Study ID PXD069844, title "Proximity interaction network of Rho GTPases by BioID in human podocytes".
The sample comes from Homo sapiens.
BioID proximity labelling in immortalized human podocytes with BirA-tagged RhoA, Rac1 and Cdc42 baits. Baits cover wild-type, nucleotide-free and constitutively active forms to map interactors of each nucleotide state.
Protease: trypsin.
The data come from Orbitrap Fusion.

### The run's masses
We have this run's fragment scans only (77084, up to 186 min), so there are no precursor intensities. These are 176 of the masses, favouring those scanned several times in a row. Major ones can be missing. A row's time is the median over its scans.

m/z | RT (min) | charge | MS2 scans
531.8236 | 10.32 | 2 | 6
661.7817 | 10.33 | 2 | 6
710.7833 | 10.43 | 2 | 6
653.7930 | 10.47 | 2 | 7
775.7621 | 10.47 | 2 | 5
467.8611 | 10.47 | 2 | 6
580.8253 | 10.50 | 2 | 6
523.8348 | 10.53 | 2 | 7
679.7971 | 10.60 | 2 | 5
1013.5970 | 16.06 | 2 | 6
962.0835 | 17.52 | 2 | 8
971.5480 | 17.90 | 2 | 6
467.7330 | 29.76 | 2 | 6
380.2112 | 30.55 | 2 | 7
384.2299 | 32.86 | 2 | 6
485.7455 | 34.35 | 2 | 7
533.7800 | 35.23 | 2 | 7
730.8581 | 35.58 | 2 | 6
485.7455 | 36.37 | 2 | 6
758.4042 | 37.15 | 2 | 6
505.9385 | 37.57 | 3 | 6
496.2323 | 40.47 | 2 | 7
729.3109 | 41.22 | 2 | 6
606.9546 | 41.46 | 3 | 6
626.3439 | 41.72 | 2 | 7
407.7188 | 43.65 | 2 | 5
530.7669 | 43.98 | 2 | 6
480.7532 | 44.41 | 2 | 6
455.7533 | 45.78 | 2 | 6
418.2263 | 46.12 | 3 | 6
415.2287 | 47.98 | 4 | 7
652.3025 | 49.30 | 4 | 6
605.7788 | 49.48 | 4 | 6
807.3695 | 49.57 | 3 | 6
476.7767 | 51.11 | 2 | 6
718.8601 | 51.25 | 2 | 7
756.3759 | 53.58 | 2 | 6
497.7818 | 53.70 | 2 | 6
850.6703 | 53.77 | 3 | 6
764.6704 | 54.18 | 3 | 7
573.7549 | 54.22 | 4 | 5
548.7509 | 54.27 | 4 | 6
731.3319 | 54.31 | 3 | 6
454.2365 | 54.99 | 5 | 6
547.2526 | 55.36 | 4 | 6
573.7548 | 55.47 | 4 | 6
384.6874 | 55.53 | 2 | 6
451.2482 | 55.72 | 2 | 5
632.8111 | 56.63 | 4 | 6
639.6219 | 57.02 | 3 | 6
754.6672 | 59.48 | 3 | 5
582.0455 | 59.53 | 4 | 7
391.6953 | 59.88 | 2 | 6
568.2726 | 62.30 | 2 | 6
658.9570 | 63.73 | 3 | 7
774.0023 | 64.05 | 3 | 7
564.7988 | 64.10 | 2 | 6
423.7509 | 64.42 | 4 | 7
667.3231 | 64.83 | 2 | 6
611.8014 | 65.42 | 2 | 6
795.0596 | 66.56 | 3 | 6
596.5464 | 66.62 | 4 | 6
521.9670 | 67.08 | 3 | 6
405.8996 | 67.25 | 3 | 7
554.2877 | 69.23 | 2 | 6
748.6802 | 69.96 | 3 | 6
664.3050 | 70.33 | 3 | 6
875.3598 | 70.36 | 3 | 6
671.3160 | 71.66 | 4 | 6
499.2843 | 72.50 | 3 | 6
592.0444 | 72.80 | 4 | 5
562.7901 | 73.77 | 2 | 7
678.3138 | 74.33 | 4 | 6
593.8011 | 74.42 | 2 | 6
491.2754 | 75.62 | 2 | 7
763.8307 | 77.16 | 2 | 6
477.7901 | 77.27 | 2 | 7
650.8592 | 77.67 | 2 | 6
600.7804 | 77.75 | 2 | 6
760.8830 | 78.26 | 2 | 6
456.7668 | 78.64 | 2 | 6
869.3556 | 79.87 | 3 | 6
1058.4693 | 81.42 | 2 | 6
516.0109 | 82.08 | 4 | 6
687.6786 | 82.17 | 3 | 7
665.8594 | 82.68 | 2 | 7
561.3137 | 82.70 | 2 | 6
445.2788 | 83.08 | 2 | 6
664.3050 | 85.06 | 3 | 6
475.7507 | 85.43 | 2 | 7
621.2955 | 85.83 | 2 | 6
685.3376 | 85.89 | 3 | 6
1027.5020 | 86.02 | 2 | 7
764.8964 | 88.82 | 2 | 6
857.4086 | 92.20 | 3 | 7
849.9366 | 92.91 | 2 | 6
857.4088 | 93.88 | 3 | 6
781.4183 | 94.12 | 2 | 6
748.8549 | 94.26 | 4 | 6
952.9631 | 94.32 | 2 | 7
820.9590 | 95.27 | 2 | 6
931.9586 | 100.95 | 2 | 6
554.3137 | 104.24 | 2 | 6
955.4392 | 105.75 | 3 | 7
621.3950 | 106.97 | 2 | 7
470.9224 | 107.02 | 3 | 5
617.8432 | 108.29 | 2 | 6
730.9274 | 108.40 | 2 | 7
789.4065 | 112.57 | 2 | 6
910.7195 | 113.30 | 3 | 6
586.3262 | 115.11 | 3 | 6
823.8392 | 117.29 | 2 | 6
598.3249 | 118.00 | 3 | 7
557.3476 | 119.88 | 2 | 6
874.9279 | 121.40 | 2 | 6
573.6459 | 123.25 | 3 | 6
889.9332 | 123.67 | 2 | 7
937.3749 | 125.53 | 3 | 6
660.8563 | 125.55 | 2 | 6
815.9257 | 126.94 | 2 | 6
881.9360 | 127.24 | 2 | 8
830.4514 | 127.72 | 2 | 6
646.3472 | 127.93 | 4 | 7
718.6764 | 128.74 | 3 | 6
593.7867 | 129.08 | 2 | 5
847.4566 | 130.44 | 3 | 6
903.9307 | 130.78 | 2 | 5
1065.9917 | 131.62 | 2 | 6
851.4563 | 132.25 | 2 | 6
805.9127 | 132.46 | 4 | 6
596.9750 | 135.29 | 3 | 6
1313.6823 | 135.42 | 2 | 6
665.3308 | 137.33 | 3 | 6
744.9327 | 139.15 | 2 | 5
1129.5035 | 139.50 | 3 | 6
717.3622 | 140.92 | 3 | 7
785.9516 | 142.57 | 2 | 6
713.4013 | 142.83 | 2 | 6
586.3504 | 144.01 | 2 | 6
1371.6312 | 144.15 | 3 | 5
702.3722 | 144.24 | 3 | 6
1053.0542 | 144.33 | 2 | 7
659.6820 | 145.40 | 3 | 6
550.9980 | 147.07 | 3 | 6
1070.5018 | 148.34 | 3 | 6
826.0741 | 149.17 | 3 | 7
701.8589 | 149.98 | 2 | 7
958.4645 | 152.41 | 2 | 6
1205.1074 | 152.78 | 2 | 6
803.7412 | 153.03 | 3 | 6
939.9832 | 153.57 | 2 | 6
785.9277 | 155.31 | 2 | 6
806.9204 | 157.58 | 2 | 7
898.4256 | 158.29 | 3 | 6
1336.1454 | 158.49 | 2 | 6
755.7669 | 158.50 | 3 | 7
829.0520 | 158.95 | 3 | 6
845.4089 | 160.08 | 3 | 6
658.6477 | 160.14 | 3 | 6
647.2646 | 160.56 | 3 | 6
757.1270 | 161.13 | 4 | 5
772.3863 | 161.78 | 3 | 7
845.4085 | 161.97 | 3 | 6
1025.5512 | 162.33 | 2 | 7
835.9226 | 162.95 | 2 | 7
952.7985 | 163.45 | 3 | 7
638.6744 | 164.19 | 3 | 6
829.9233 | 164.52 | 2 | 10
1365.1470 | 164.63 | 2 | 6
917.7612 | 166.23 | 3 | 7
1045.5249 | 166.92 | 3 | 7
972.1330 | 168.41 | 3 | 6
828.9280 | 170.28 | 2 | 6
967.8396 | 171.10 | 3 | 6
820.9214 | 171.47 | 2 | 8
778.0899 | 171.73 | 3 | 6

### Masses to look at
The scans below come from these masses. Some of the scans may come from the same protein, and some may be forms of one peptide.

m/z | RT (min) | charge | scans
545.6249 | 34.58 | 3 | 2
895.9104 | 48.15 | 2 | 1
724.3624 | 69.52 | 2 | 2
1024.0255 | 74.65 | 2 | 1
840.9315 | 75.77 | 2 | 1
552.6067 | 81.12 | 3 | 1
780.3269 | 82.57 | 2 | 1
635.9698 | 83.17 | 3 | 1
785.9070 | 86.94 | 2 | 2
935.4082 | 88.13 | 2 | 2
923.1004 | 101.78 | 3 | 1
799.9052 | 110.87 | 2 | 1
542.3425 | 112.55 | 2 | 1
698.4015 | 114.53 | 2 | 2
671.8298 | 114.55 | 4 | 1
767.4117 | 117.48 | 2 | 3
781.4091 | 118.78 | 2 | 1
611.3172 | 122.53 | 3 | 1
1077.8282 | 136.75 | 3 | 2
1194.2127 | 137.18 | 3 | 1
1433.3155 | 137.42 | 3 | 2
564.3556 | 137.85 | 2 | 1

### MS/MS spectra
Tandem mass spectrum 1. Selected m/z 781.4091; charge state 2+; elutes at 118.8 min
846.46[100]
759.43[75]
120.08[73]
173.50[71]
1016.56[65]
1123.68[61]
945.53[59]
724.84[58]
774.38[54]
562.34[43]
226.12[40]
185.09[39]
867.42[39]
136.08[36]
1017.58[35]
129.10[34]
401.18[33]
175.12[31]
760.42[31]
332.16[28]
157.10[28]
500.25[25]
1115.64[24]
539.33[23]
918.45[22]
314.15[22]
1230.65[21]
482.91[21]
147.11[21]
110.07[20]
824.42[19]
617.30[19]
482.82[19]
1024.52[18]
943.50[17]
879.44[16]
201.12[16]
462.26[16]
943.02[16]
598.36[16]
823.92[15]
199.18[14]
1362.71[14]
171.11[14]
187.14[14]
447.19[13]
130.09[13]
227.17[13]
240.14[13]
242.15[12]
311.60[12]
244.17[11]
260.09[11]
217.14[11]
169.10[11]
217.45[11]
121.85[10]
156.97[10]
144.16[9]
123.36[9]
Fragment ions:
y1: 147.11
y4: 462.26
y7: 759.43
y8: 846.46
y9: 945.53
y10: 1016.56
y11: 1115.64
y12: 1230.65
b2: 185.09
b3: 332.16
b4: 447.19
b6: 617.30
y1-H2O: 129.10
y1-NH3: 130.09
b3-H2O: 314.15
a2: 157.10
imm F: 120.08
Shortlist:
1. SPFS[Formyl]VAVSPSLDLSK (confidence 90%)
From: Filamin-A (FLNA, P21333)

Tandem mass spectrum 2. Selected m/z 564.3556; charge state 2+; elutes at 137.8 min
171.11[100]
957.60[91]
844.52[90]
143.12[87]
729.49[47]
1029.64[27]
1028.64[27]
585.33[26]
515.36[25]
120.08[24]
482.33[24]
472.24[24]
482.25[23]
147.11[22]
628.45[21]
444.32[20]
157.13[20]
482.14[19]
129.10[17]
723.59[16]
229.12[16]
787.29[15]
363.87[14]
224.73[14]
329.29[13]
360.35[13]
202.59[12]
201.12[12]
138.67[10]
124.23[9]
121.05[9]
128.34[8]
Fragment ions:
y1: 147.11
y4: 444.32
y5: 515.36
y6: 628.45
y7: 729.49
y8: 844.52
y9: 957.60
y10: 1028.64
b2: 171.11
y1-H2O: 129.10
a2: 143.12
internal LD-CO: 201.12
internal LD: 229.12
y10 iso1: 1029.64
Shortlist:
1. VALDTLAALLK (confidence 99%)
From: Cytosolic carboxypeptidase 1 (AGTPBP1, Q9UPW5)

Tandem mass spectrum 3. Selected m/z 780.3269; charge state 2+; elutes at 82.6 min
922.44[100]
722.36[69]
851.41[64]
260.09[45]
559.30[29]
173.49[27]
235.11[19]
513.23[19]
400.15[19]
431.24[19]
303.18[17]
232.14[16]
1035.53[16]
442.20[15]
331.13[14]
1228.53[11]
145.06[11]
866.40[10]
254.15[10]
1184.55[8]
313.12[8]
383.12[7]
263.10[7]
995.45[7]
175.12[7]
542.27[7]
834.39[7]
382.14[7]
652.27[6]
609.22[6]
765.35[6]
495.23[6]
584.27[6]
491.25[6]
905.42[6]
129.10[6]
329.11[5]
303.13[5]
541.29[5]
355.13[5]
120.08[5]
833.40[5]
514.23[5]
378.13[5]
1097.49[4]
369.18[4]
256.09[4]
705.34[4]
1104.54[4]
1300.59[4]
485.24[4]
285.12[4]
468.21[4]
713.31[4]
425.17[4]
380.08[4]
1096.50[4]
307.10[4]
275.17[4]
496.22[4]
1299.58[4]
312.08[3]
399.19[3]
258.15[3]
Fragment ions:
y2: 275.17
y4: 491.25
y5: 652.27
y6: 765.35
y7: 866.40
y8: 995.45
y9: 1096.50
b2: 263.10
y1-H2O: 129.10
y2-NH3: 258.15
a2: 235.11
imm F: 120.08
Shortlist:
1. DFSNTETLC[Carboxymethyl]SEQK (confidence 90%)
From: Ubiquitin carboxyl-terminal hydrolase 46 (USP46, P62068)

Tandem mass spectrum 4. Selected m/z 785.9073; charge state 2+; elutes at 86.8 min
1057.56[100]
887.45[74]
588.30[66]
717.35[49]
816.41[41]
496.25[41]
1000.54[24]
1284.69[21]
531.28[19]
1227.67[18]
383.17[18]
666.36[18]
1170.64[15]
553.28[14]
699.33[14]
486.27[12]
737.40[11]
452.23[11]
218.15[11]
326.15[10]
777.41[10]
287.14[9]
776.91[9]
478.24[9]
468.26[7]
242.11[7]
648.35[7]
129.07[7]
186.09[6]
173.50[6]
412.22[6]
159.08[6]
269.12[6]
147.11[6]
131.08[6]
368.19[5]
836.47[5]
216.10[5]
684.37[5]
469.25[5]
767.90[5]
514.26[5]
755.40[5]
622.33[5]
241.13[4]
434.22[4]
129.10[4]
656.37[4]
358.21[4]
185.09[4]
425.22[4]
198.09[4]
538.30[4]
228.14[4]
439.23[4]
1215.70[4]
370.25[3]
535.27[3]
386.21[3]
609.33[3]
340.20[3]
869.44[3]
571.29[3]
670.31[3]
Fragment ions:
y1: 147.11
y2: 218.15
y4: 434.22
y5: 531.28
y6: 588.30
y7: 717.35
y8: 816.41
y9: 887.45
y10: 1000.54
y11: 1057.56
y12: 1170.64
y13: 1227.67
y14: 1284.69
b2: 129.07
b3: 186.09
b4: 287.14
b7: 514.26
b8: 571.29
b9: 684.37
b10: 755.40
y1-H2O: 129.10
y7-H2O: 699.33
y9-H2O: 869.44
b4-H2O: 269.12
b5-H2O: 326.15
b6-H2O: 383.17
b7-H2O: 496.25
b8-H2O: 553.28
b9-H2O: 666.36
b10-H2O: 737.40
b11-H2O: 836.47
a7: 486.27
a9: 656.37
precursor-H2O++: 776.91
precursor-NH3++: 777.41
internal GT-CO: 131.08
internal GT: 159.08
internal PS: 185.09
internal GTG-H2O: 198.09
internal GTG: 216.10
internal GGL: 228.14
internal GPS: 242.11
Shortlist:
1. GAGTGGLGLAVEGPSEAK (confidence 99%)
From: Filamin-A (FLNA, P21333)

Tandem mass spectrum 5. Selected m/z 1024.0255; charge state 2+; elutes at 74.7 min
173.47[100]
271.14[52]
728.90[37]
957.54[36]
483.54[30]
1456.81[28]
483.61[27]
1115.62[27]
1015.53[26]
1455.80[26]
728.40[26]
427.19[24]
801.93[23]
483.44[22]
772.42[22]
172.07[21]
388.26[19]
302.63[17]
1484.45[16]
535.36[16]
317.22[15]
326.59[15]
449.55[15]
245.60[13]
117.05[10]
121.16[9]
Fragment ions:
y3: 317.22
y4: 388.26
y9: 957.54
y11: 1115.62
y15: 1455.80
y15++: 728.40
b2: 172.07
b3: 271.14
precursor-NH3++: 1015.53
y15++ iso1: 728.90
y15 iso1: 1456.81
Shortlist:
1. GNVFSSPTAAGTPNKETAGLK (confidence 90%)
From: Caldesmon (CALD1, Q05682)

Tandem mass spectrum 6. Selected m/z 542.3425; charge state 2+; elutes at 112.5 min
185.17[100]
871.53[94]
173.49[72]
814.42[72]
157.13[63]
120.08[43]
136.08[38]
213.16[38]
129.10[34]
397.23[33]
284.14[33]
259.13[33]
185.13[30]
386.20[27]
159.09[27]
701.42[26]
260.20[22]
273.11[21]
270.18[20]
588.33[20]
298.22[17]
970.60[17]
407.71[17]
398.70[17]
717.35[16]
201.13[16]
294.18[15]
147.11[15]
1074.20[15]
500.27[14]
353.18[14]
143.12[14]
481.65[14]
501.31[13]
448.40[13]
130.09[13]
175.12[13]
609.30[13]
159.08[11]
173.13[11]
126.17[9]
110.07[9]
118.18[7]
Fragment ions:
y1: 147.11
y5: 588.33
y6: 701.42
y8: 871.53
y9: 970.60
b2: 213.16
b3: 270.18
y1-H2O: 129.10
y1-NH3: 130.09
y2-NH3: 259.13
y4-NH3: 500.27
a2: 185.17
internal LLA: 298.22
Shortlist:
1. IVGLLAQLEK (confidence 90%)
From: Cytosolic carboxypeptidase 1 (AGTPBP1, Q9UPW5)

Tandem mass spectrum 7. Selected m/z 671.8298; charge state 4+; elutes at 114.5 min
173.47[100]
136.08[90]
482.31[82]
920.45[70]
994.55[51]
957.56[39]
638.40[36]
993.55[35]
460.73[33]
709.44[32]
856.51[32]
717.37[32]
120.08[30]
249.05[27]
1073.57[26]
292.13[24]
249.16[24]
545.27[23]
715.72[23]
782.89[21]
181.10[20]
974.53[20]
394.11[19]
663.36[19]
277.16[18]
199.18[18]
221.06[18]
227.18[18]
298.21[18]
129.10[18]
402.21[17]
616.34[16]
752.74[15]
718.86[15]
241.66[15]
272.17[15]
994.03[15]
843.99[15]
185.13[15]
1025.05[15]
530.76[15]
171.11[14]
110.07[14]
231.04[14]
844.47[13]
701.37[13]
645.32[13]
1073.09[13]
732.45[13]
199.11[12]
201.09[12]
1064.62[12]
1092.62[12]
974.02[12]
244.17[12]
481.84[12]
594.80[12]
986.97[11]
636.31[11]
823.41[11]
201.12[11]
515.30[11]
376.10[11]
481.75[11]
Fragment ions:
y2: 272.17
y4: 482.31
y4++: 241.66
y6: 638.40
y7: 709.44
y8: 856.51
y9: 957.56
y16++: 843.99
y18++: 974.02
y20++: 1073.09
y20+++: 715.72
b2: 249.05
b2-H2O: 231.04
b3-H2O: 394.11
a2: 221.06
imm H: 110.07
imm F: 120.08
imm Y: 136.08
y18++ iso1: 974.53
Shortlist:
1. C[Carboxymethyl]SYQPTMEGVHTVHVTFAGVPIPR (confidence 90%)
From: Filamin-A (FLNA, P21333)

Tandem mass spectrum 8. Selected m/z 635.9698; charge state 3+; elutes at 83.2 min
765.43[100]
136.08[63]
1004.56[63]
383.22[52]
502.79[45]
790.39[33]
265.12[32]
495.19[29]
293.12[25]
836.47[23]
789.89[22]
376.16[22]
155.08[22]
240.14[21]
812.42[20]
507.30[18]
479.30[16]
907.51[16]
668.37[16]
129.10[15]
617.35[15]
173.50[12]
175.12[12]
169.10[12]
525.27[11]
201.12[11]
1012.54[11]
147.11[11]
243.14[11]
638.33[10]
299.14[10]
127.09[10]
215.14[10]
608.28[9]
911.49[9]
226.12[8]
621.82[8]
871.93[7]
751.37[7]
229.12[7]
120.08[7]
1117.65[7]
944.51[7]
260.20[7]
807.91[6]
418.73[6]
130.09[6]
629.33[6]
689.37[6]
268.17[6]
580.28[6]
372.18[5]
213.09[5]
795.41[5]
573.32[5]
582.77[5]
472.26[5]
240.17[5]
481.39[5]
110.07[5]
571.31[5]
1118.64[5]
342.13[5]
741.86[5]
Fragment ions:
y1: 147.11
y4: 525.27
y6: 812.42
y7: 911.49
y8: 1012.54
y10++: 621.82
y14++: 871.93
b2: 293.12
y1-H2O: 129.10
y1-NH3: 130.09
y6-NH3: 795.41
y12-H2O++: 741.86
a2: 265.12
internal EIE: 372.18
imm Y: 136.08
Shortlist:
1. YEIEETETVTK[Carboxymethyl]SYQK (confidence 75%)
2. anything else (confidence 25%)
From: Caldesmon (CALD1, Q05682), if the peptide is right

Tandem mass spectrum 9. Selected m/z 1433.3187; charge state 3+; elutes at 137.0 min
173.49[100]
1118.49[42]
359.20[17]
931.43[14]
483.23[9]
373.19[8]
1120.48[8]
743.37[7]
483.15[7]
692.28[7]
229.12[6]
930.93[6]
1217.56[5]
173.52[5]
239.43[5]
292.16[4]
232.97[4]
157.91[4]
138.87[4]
Fragment ions:
y3: 359.20
y6: 692.28
y10: 1118.49
y11: 1217.56
y17++: 930.93
b2: 229.12
internal PFQ: 373.19
Shortlist:
1. VEYTPYEEGLHSVDVTYDGSPVPSSPFQVPVTEGC[Carboxymethyl]DPSR (confidence 60%)
2. anything else (confidence 40%)
From: Filamin-A (FLNA, P21333), if the peptide is right

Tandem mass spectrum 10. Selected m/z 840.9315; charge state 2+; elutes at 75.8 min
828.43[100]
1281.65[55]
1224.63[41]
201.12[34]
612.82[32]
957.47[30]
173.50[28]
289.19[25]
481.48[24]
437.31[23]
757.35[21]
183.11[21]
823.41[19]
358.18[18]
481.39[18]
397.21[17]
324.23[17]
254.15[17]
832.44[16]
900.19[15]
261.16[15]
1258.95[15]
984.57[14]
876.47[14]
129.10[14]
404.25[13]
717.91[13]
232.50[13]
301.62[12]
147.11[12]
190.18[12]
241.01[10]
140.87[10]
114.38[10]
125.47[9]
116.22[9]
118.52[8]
Fragment ions:
y1: 147.11
y2: 261.16
y8: 828.43
y9: 957.47
y12: 1224.63
y12++: 612.82
y13: 1281.65
b2: 201.12
y1-H2O: 129.10
b2-H2O: 183.11
b3-H2O: 254.15
internal TAQG: 358.18
internal PGLE: 397.21
Shortlist:
1. VTAQGPGLEPS[Formyl]GNIANK (confidence 35%)
2. anything else (confidence 65%)
From: Filamin-A (FLNA, P21333), if the peptide is right

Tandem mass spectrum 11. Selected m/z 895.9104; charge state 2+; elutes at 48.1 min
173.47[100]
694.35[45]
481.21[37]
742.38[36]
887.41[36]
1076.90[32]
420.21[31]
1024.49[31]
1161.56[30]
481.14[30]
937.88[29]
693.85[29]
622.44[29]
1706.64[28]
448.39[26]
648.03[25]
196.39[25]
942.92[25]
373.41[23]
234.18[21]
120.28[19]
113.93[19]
Fragment ions:
y4: 420.21
y8: 742.38
y12: 1024.49
y13: 1161.56
y15++: 693.85
precursor-NH3++: 887.41
Shortlist:
1. ATC[Carboxymethyl]APQHGAPGPGPADASK (confidence 90%)
From: Filamin-A (FLNA, P21333)

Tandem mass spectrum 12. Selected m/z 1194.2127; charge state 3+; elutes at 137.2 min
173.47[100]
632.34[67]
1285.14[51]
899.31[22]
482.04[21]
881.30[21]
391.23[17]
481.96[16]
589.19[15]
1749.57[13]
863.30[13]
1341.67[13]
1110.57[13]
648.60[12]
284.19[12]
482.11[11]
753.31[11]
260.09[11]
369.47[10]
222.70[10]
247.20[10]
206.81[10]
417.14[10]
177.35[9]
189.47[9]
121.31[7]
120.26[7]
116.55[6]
Fragment ions:
y3: 391.23
y6: 632.34
y11: 1110.57
y24++: 1285.14
y25++: 1341.67
b3: 260.09
b8: 899.31
b6-H2O: 589.19
b8-H2O: 881.30
Shortlist:
1. DGSC[Carboxymethyl]SVEYIPYEAGTYSLNVTYGGHQVPGSPFK (confidence 60%)
2. anything else (confidence 40%)
From: Filamin-A (FLNA, P21333), if the peptide is right

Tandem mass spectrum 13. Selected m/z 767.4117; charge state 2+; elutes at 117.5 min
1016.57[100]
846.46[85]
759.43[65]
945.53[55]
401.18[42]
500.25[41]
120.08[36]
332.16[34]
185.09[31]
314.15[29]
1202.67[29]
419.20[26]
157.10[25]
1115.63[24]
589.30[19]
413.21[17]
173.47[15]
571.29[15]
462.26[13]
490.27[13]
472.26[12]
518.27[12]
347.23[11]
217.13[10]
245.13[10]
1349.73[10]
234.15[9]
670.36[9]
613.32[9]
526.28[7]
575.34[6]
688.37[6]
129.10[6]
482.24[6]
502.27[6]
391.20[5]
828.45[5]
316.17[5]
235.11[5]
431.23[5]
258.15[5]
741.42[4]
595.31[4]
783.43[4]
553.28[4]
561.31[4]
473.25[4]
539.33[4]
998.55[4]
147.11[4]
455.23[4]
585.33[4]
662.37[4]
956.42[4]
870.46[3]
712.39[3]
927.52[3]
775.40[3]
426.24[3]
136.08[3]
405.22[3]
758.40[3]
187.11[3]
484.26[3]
Compared with scan 1, this peptide measures about 27.99 Da lighter. Recurring here: scan 1's b3, y1, y4, y7, y8, y9, y10 and y11. Shifted by that mass: scan 1's b4 to 419.20, b6 to 589.30, y12 to 1202.67.
Fragment ions:
y1: 147.11
y2: 234.15
y3: 347.23
y4: 462.26
y5: 575.34
y6: 662.37
y7: 759.43
y8: 846.46
y9: 945.53
y10: 1016.57
y11: 1115.63
y12: 1202.67
y13: 1349.73
b2: 185.09
b3: 332.16
b4: 419.20
b5: 518.27
b6: 589.30
b7: 688.37
b8: 775.40
y1-H2O: 129.10
y7-H2O: 741.42
y8-H2O: 828.45
y9-H2O: 927.52
y10-H2O: 998.55
b3-H2O: 314.15
b4-H2O: 401.18
b5-H2O: 500.25
b6-H2O: 571.29
b7-H2O: 670.36
a2: 157.10
a4: 391.20
a5: 490.27
a6: 561.31
internal SV: 187.11
internal PF-CO: 217.13
internal FS: 235.11
internal PF: 245.13
internal SVA: 258.15
internal FSVA: 405.22
internal PFSV: 431.23
internal PFSVA: 502.27
internal PSLDLS: 613.32
imm F: 120.08
Shortlist:
1. SPFSVAVSPSLDLSK (confidence 99%)
From: Filamin-A (FLNA, P21333)

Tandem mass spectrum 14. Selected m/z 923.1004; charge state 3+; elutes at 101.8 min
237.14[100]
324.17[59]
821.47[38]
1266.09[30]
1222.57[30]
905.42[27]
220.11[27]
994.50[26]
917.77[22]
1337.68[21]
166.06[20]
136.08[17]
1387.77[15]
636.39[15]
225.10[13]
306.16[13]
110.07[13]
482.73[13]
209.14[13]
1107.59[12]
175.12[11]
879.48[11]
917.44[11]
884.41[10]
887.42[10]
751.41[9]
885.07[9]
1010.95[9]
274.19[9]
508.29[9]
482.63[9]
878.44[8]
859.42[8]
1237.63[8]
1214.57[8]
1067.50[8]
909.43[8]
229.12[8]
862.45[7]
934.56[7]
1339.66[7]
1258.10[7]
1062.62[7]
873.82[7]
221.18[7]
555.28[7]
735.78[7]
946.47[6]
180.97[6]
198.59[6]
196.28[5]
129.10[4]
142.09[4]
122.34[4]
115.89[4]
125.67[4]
Fragment ions:
y1: 175.12
y2: 274.19
y4: 508.29
y5: 636.39
y6: 751.41
y7: 879.48
y8: 994.50
y9: 1107.59
y11: 1337.68
y21++: 1222.57
y22++: 1266.09
b2: 237.14
b3: 324.17
b9: 878.44
b16++: 887.42
y7-NH3: 862.45
b3-H2O: 306.16
a2: 209.14
precursor-NH3+++: 917.44
internal HS: 225.10
internal ID: 229.12
imm H: 110.07
imm Y: 136.08
precursor-NH3+++ iso1: 917.77
Shortlist:
1. VHSPSGALEEC[Carboxymethyl]YVTEIDQDKYAVR (confidence 99%)
From: Filamin-A (FLNA, P21333)

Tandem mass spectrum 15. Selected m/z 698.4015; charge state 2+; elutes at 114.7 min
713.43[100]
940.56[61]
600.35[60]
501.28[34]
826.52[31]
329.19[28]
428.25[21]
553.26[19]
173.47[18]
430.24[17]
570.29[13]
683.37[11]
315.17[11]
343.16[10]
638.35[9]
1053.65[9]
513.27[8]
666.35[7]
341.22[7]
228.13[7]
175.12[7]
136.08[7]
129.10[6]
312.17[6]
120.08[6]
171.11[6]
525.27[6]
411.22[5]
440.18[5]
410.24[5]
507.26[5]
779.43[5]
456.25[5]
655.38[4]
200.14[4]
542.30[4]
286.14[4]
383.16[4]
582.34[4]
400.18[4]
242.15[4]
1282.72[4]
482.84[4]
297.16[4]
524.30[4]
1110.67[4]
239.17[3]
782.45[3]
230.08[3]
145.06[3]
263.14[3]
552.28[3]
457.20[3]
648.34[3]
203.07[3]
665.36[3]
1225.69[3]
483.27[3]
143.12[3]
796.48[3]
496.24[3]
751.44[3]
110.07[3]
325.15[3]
Fragment ions: nothing assigned
Shortlist: unknown

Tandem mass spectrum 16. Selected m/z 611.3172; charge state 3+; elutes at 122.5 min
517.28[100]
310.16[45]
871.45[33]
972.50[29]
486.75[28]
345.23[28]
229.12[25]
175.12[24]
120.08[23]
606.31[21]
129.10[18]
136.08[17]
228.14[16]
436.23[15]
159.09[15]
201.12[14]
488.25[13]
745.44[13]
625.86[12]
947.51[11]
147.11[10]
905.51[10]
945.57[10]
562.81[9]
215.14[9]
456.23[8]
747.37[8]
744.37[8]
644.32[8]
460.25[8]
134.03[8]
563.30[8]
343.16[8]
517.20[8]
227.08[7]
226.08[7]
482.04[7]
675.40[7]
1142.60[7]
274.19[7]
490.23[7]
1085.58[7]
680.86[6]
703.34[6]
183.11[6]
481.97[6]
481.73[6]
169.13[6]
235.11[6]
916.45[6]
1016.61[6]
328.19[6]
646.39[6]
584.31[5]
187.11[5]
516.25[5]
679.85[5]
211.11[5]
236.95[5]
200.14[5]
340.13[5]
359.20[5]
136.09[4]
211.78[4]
Fragment ions:
y1: 175.12
y2: 274.19
y3: 345.23
y4: 460.25
y5: 517.28
y6: 871.45
y6++: 436.23
y7: 972.50
y7++: 486.75
y8: 1085.58
y9: 1142.60
b2: 229.12
b3: 328.19
b7: 747.37
b12++: 744.37
y9-H2O++: 562.81
y9-NH3++: 563.30
y10-H2O++: 606.31
y11-H2O++: 679.85
b2-H2O: 211.11
a2: 201.12
internal VQ-CO: 200.14
internal LT: 215.14
internal VQ: 228.14
internal FS: 235.11
internal DVQ: 343.16
internal DVQF: 490.23
imm F: 120.08
Shortlist:
1. LDVQFSGLTK[Biotin]GDAVR (confidence 90%)
From: Filamin-A (FLNA, P21333)

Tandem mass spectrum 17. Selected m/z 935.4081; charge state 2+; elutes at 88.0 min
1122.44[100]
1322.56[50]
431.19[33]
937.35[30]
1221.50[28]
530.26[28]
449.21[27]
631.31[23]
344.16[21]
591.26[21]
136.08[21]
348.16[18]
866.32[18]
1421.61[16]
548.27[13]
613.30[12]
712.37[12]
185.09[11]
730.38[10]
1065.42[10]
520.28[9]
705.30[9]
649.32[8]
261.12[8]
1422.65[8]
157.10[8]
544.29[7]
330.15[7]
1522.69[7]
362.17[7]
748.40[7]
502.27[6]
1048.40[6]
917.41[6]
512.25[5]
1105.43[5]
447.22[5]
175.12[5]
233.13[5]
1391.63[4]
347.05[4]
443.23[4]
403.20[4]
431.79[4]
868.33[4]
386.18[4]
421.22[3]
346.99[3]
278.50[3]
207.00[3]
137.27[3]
Fragment ions:
y1: 175.12
y5: 591.26
y6: 705.30
y7: 866.32
y8: 937.35
y9: 1065.42
y10: 1122.44
y11: 1221.50
y12: 1322.56
y13: 1421.61
y14: 1522.69
b2: 185.09
b3: 348.16
b4: 449.21
b5: 548.27
b6: 649.32
b7: 748.40
y9-NH3: 1048.40
b3-H2O: 330.15
b4-H2O: 431.19
b5-H2O: 530.26
b6-H2O: 631.31
b7-H2O: 730.38
a2: 157.10
a5: 520.28
internal PY-CO: 233.13
internal PY: 261.12
internal PYT-H2O: 344.16
internal PYT: 362.17
imm Y: 136.08
Shortlist:
1. SPYTVTVGQAC[Carboxymethyl]NPSAC[Carboxymethyl]R (confidence 99%)
From: Filamin-A (FLNA, P21333)

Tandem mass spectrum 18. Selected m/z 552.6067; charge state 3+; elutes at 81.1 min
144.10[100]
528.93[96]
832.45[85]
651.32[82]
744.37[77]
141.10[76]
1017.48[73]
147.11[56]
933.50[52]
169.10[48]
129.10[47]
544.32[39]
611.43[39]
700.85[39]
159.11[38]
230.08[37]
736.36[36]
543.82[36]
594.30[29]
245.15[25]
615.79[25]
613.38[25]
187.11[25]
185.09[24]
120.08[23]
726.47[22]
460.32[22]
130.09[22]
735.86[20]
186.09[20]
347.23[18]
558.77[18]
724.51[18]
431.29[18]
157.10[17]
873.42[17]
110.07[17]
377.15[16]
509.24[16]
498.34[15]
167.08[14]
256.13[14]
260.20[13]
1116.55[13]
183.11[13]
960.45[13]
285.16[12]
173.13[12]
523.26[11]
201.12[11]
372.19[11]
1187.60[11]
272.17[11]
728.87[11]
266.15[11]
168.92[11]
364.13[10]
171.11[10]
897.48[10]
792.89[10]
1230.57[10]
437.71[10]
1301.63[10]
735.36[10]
Fragment ions:
y1: 147.11
y2: 260.20
y3: 347.23
y4: 460.32
y6: 736.36
y7: 873.42
y8: 960.45
y9: 1017.48
y9++: 509.24
y10: 1116.55
y10++: 558.77
y11: 1230.57
y11++: 615.79
y12: 1301.63
y12++: 651.32
y13++: 700.85
y14++: 744.37
y15++: 792.89
y15+++: 528.93
b2: 169.10
b3: 256.13
y1-H2O: 129.10
y1-NH3: 130.09
y14-H2O++: 735.36
y14-NH3++: 735.86
b6-NH3: 523.26
a2: 141.10
internal VG: 157.10
internal SV-CO: 159.11
internal PS-H2O: 167.08
internal VA: 171.11
internal LS-CO: 173.13
internal LS-H2O: 183.11
internal PS: 185.09
internal AN: 186.09
internal SV: 187.11
internal LS: 201.12
internal VAN: 285.16
internal SVAN: 372.19
imm H: 110.07
Shortlist:
1. APSVANVGSHC[Carboxymethyl]DLSLK (confidence 99%)
From: Filamin-A (FLNA, P21333)

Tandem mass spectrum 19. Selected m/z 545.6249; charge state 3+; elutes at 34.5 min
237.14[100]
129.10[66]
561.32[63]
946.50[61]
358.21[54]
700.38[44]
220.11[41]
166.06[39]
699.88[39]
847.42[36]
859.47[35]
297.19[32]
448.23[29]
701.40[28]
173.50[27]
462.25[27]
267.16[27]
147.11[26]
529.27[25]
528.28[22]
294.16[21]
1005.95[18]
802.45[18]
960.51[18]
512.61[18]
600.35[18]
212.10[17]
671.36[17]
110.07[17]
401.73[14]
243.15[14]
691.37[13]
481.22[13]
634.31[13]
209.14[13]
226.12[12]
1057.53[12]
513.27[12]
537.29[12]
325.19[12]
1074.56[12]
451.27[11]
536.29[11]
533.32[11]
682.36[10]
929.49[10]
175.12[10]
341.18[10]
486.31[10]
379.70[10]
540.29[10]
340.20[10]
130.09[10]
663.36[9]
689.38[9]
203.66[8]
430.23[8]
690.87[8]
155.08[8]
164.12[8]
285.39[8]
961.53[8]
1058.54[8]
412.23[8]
Fragment ions:
y1: 147.11
y3: 358.21
y4: 486.31
y5: 600.35
y6: 701.40
y7: 802.45
y7++: 401.73
y8: 859.47
y8++: 430.23
y9: 946.50
y10: 1074.56
y13++: 671.36
y14++: 699.88
y15+++: 512.61
b2: 237.14
b3: 294.16
b5: 448.23
b6: 561.32
b7: 689.38
y1-H2O: 129.10
y1-NH3: 130.09
y2-H2O: 243.15
y3-H2O: 340.20
y3-NH3: 341.18
y10-NH3: 1057.53
y10-NH3++: 529.27
y14-H2O++: 690.87
y14-NH3++: 691.37
b8-H2O++: 379.70
a2: 209.14
a6: 533.32
internal GP: 155.08
internal PN: 212.10
internal GPGI: 325.19
imm H: 110.07
y14++ iso1: 700.38
Shortlist:
1. VHGPGIQSGTTNKPNK (confidence 99%)
From: Filamin-A (FLNA, P21333)

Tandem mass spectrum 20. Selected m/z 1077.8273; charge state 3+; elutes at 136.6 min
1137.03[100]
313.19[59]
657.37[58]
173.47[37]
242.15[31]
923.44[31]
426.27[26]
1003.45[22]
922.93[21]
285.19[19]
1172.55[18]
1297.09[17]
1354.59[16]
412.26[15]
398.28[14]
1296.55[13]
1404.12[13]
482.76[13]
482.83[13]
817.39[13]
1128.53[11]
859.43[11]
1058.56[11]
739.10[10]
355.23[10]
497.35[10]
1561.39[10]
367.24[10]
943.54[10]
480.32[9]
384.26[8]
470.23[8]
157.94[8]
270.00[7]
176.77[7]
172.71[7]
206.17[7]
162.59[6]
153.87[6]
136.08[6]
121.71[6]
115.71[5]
Fragment ions:
y6: 657.37
y9: 943.54
y10: 1058.56
y16++: 922.93
y17++: 1003.45
y20++: 1137.03
y21++: 1172.55
y23++: 1296.55
b3: 242.15
b4: 313.19
b5: 426.27
a4: 285.19
a5: 398.28
internal LGAL: 355.23
internal SKPV: 412.26
y16++ iso1: 923.44
Shortlist:
1. ALGALVDSC[Carboxymethyl]APGLC[Carboxymethyl]PDWDSWDASKPVTNAR (confidence 90%)
From: Filamin-A (FLNA, P21333)

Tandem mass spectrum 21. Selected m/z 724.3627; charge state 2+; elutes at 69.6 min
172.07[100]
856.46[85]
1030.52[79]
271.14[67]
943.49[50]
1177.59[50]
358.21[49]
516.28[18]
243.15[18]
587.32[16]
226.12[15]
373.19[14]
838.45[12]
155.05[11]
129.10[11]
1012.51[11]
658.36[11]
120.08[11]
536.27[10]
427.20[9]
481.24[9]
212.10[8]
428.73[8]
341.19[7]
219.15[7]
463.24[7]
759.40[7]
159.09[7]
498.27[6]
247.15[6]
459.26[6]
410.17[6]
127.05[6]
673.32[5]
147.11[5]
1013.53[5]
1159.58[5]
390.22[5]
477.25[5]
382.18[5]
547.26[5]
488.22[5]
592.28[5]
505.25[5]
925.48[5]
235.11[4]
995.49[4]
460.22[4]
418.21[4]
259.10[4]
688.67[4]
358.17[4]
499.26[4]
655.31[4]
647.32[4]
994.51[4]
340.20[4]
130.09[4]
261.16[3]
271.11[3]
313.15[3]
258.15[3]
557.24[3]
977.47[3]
Relative to scan 5, the neutral mass is about 599.33 Da lighter. Recurring here: that scan's b2 and b3. Moved by the same mass, divided by the ion's charge: scan 5's y9 to 358.21 (y3 here), y11 to 516.28 (y5 here), y15 to 856.46 (y9 here), y15++ to 428.73 (y9++ here).
Fragment ions:
y1: 147.11
y2: 261.16
y3: 358.21
y4: 459.26
y5: 516.28
y6: 587.32
y7: 658.36
y8: 759.40
y9: 856.46
y9++: 428.73
y10: 943.49
y11: 1030.52
y12: 1177.59
b2: 172.07
b3: 271.14
b4: 418.21
b5: 505.25
b6: 592.28
y1-H2O: 129.10
y1-NH3: 130.09
y3-H2O: 340.20
y3-NH3: 341.19
y5-H2O: 498.27
y5-NH3: 499.26
y9-H2O: 838.45
y10-H2O: 925.48
y10-H2O++: 463.24
y11-H2O: 1012.51
y12-H2O: 1159.58
b2-NH3: 155.05
b5-NH3: 488.22
a3: 243.15
a4: 390.22
a5: 477.25
internal PN: 212.10
internal VF-CO: 219.15
internal FS: 235.11
internal VF: 247.15
internal TPN: 313.15
imm F: 120.08
Shortlist:
1. GNVFSSPTAAGTPNK (confidence 99%)
From: Caldesmon (CALD1, Q05682)

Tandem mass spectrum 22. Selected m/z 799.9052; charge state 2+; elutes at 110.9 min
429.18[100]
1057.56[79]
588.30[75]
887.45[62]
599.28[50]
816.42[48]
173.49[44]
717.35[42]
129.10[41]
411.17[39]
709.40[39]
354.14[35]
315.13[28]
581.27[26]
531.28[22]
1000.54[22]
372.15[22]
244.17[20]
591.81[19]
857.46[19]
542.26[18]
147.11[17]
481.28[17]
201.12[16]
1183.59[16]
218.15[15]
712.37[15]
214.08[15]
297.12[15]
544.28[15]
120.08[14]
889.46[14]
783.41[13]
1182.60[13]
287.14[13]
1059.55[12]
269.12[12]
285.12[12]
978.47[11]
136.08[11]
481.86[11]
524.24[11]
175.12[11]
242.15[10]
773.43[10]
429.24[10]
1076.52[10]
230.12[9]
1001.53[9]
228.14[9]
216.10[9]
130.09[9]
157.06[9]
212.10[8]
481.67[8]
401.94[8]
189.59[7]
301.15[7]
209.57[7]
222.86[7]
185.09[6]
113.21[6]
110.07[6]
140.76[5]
Relative to scan 4, the neutral mass is about 28.00 Da heavier. Recurring here: that scan's y2, y5, y6, y7, y8, y9, y10 and y11. Moved by the same mass: that scan's b2 to 157.06, b3 to 214.08, b4 to 315.13, b7 to 542.26, b8 to 599.28.
Fragment ions:
y1: 147.11
y2: 218.15
y5: 531.28
y6: 588.30
y7: 717.35
y8: 816.42
y9: 887.45
y10: 1000.54
y11: 1057.56
b2: 157.06
b3: 214.08
b4: 315.13
b5: 372.15
b6: 429.18
b7: 542.26
b8: 599.28
b9: 712.37
b10: 783.41
y1-H2O: 129.10
y1-NH3: 130.09
y2-NH3: 201.12
b4-H2O: 297.12
b5-H2O: 354.14
b6-H2O: 411.17
b7-H2O: 524.24
b8-H2O: 581.27
a4: 287.14
internal PS: 185.09
internal GTG: 216.10
internal GGL: 228.14
internal AGT: 230.12
internal GLA: 242.15
Shortlist:
1. [Formyl]-GAGTGGLGLAVEGPSEAK (confidence 85%)
2. anything else (confidence 15%)
From: Filamin-A (FLNA, P21333)

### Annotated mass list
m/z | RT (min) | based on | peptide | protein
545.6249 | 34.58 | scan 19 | VHGPGIQSGTTNKPNK | FLNA
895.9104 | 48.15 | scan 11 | ATC[Carboxymethyl]APQHGAPGPGPADASK | FLNA
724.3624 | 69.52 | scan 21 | GNVFSSPTAAGTPNK | CALD1
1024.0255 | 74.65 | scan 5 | GNVFSSPTAAGTPNKETAGLK | CALD1
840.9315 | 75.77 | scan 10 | VTAQGPGLEPS[Formyl]GNIANK (only a guess) | FLNA, if the peptide is right
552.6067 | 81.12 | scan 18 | APSVANVGSHC[Carboxymethyl]DLSLK | FLNA
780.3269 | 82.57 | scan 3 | DFSNTETLC[Carboxymethyl]SEQK | USP46
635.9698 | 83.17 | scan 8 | YEIEETETVTK[Carboxymethyl]SYQK (uncertain) | CALD1, if the peptide is right
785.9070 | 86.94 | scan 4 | GAGTGGLGLAVEGPSEAK | FLNA
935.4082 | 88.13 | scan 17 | SPYTVTVGQAC[Carboxymethyl]NPSAC[Carboxymethyl]R | FLNA
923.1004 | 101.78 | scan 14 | VHSPSGALEEC[Carboxymethyl]YVTEIDQDKYAVR | FLNA
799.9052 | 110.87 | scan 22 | [Formyl]-GAGTGGLGLAVEGPSEAK | FLNA
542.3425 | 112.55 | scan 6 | IVGLLAQLEK | AGTPBP1
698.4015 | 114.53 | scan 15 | unassigned | -
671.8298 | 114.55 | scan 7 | C[Carboxymethyl]SYQPTMEGVHTVHVTFAGVPIPR | FLNA
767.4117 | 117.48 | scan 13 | SPFSVAVSPSLDLSK | FLNA
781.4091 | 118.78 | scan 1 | SPFS[Formyl]VAVSPSLDLSK | FLNA
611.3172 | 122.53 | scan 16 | LDVQFSGLTK[Biotin]GDAVR | FLNA
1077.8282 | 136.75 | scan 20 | ALGALVDSC[Carboxymethyl]APGLC[Carboxymethyl]PDWDSWDASKPVTNAR | FLNA
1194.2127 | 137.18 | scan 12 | DGSC[Carboxymethyl]SVEYIPYEAGTYSLNVTYGGHQVPGSPFK (uncertain) | FLNA, if the peptide is right
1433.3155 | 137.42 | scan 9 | VEYTPYEEGLHSVDVTYDGSPVPSSPFQVPVTEGC[Carboxymethyl]DPSR (uncertain) | FLNA, if the peptide is right
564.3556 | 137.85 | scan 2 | VALDTLAALLK | AGTPBP1

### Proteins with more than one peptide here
- Scans 1, 4, 7, 11, 13, 14, 16, 17, 18, 19, 20 and 22: 10 peptides of Filamin-A (FLNA, P21333). These scans cover residues 197-226, 444-484, 907-921, 959-973, 1360-1375, 1382-1399, 2150-2165, 2368-2391 and 2541-2559 of its 2647 residues. Scans 9, 10 and 12 may belong here too.
- Scans 2 and 6: 2 peptides of Cytosolic carboxypeptidase 1 (AGTPBP1, Q9UPW5). These scans cover residues 18-27 and 222-232 of its 1226 residues.
- Scans 5 and 21: 2 peptides of Caldesmon (CALD1, Q05682). These scans cover residues 719-739 of its 793 residues. Scan 8 may belong here too.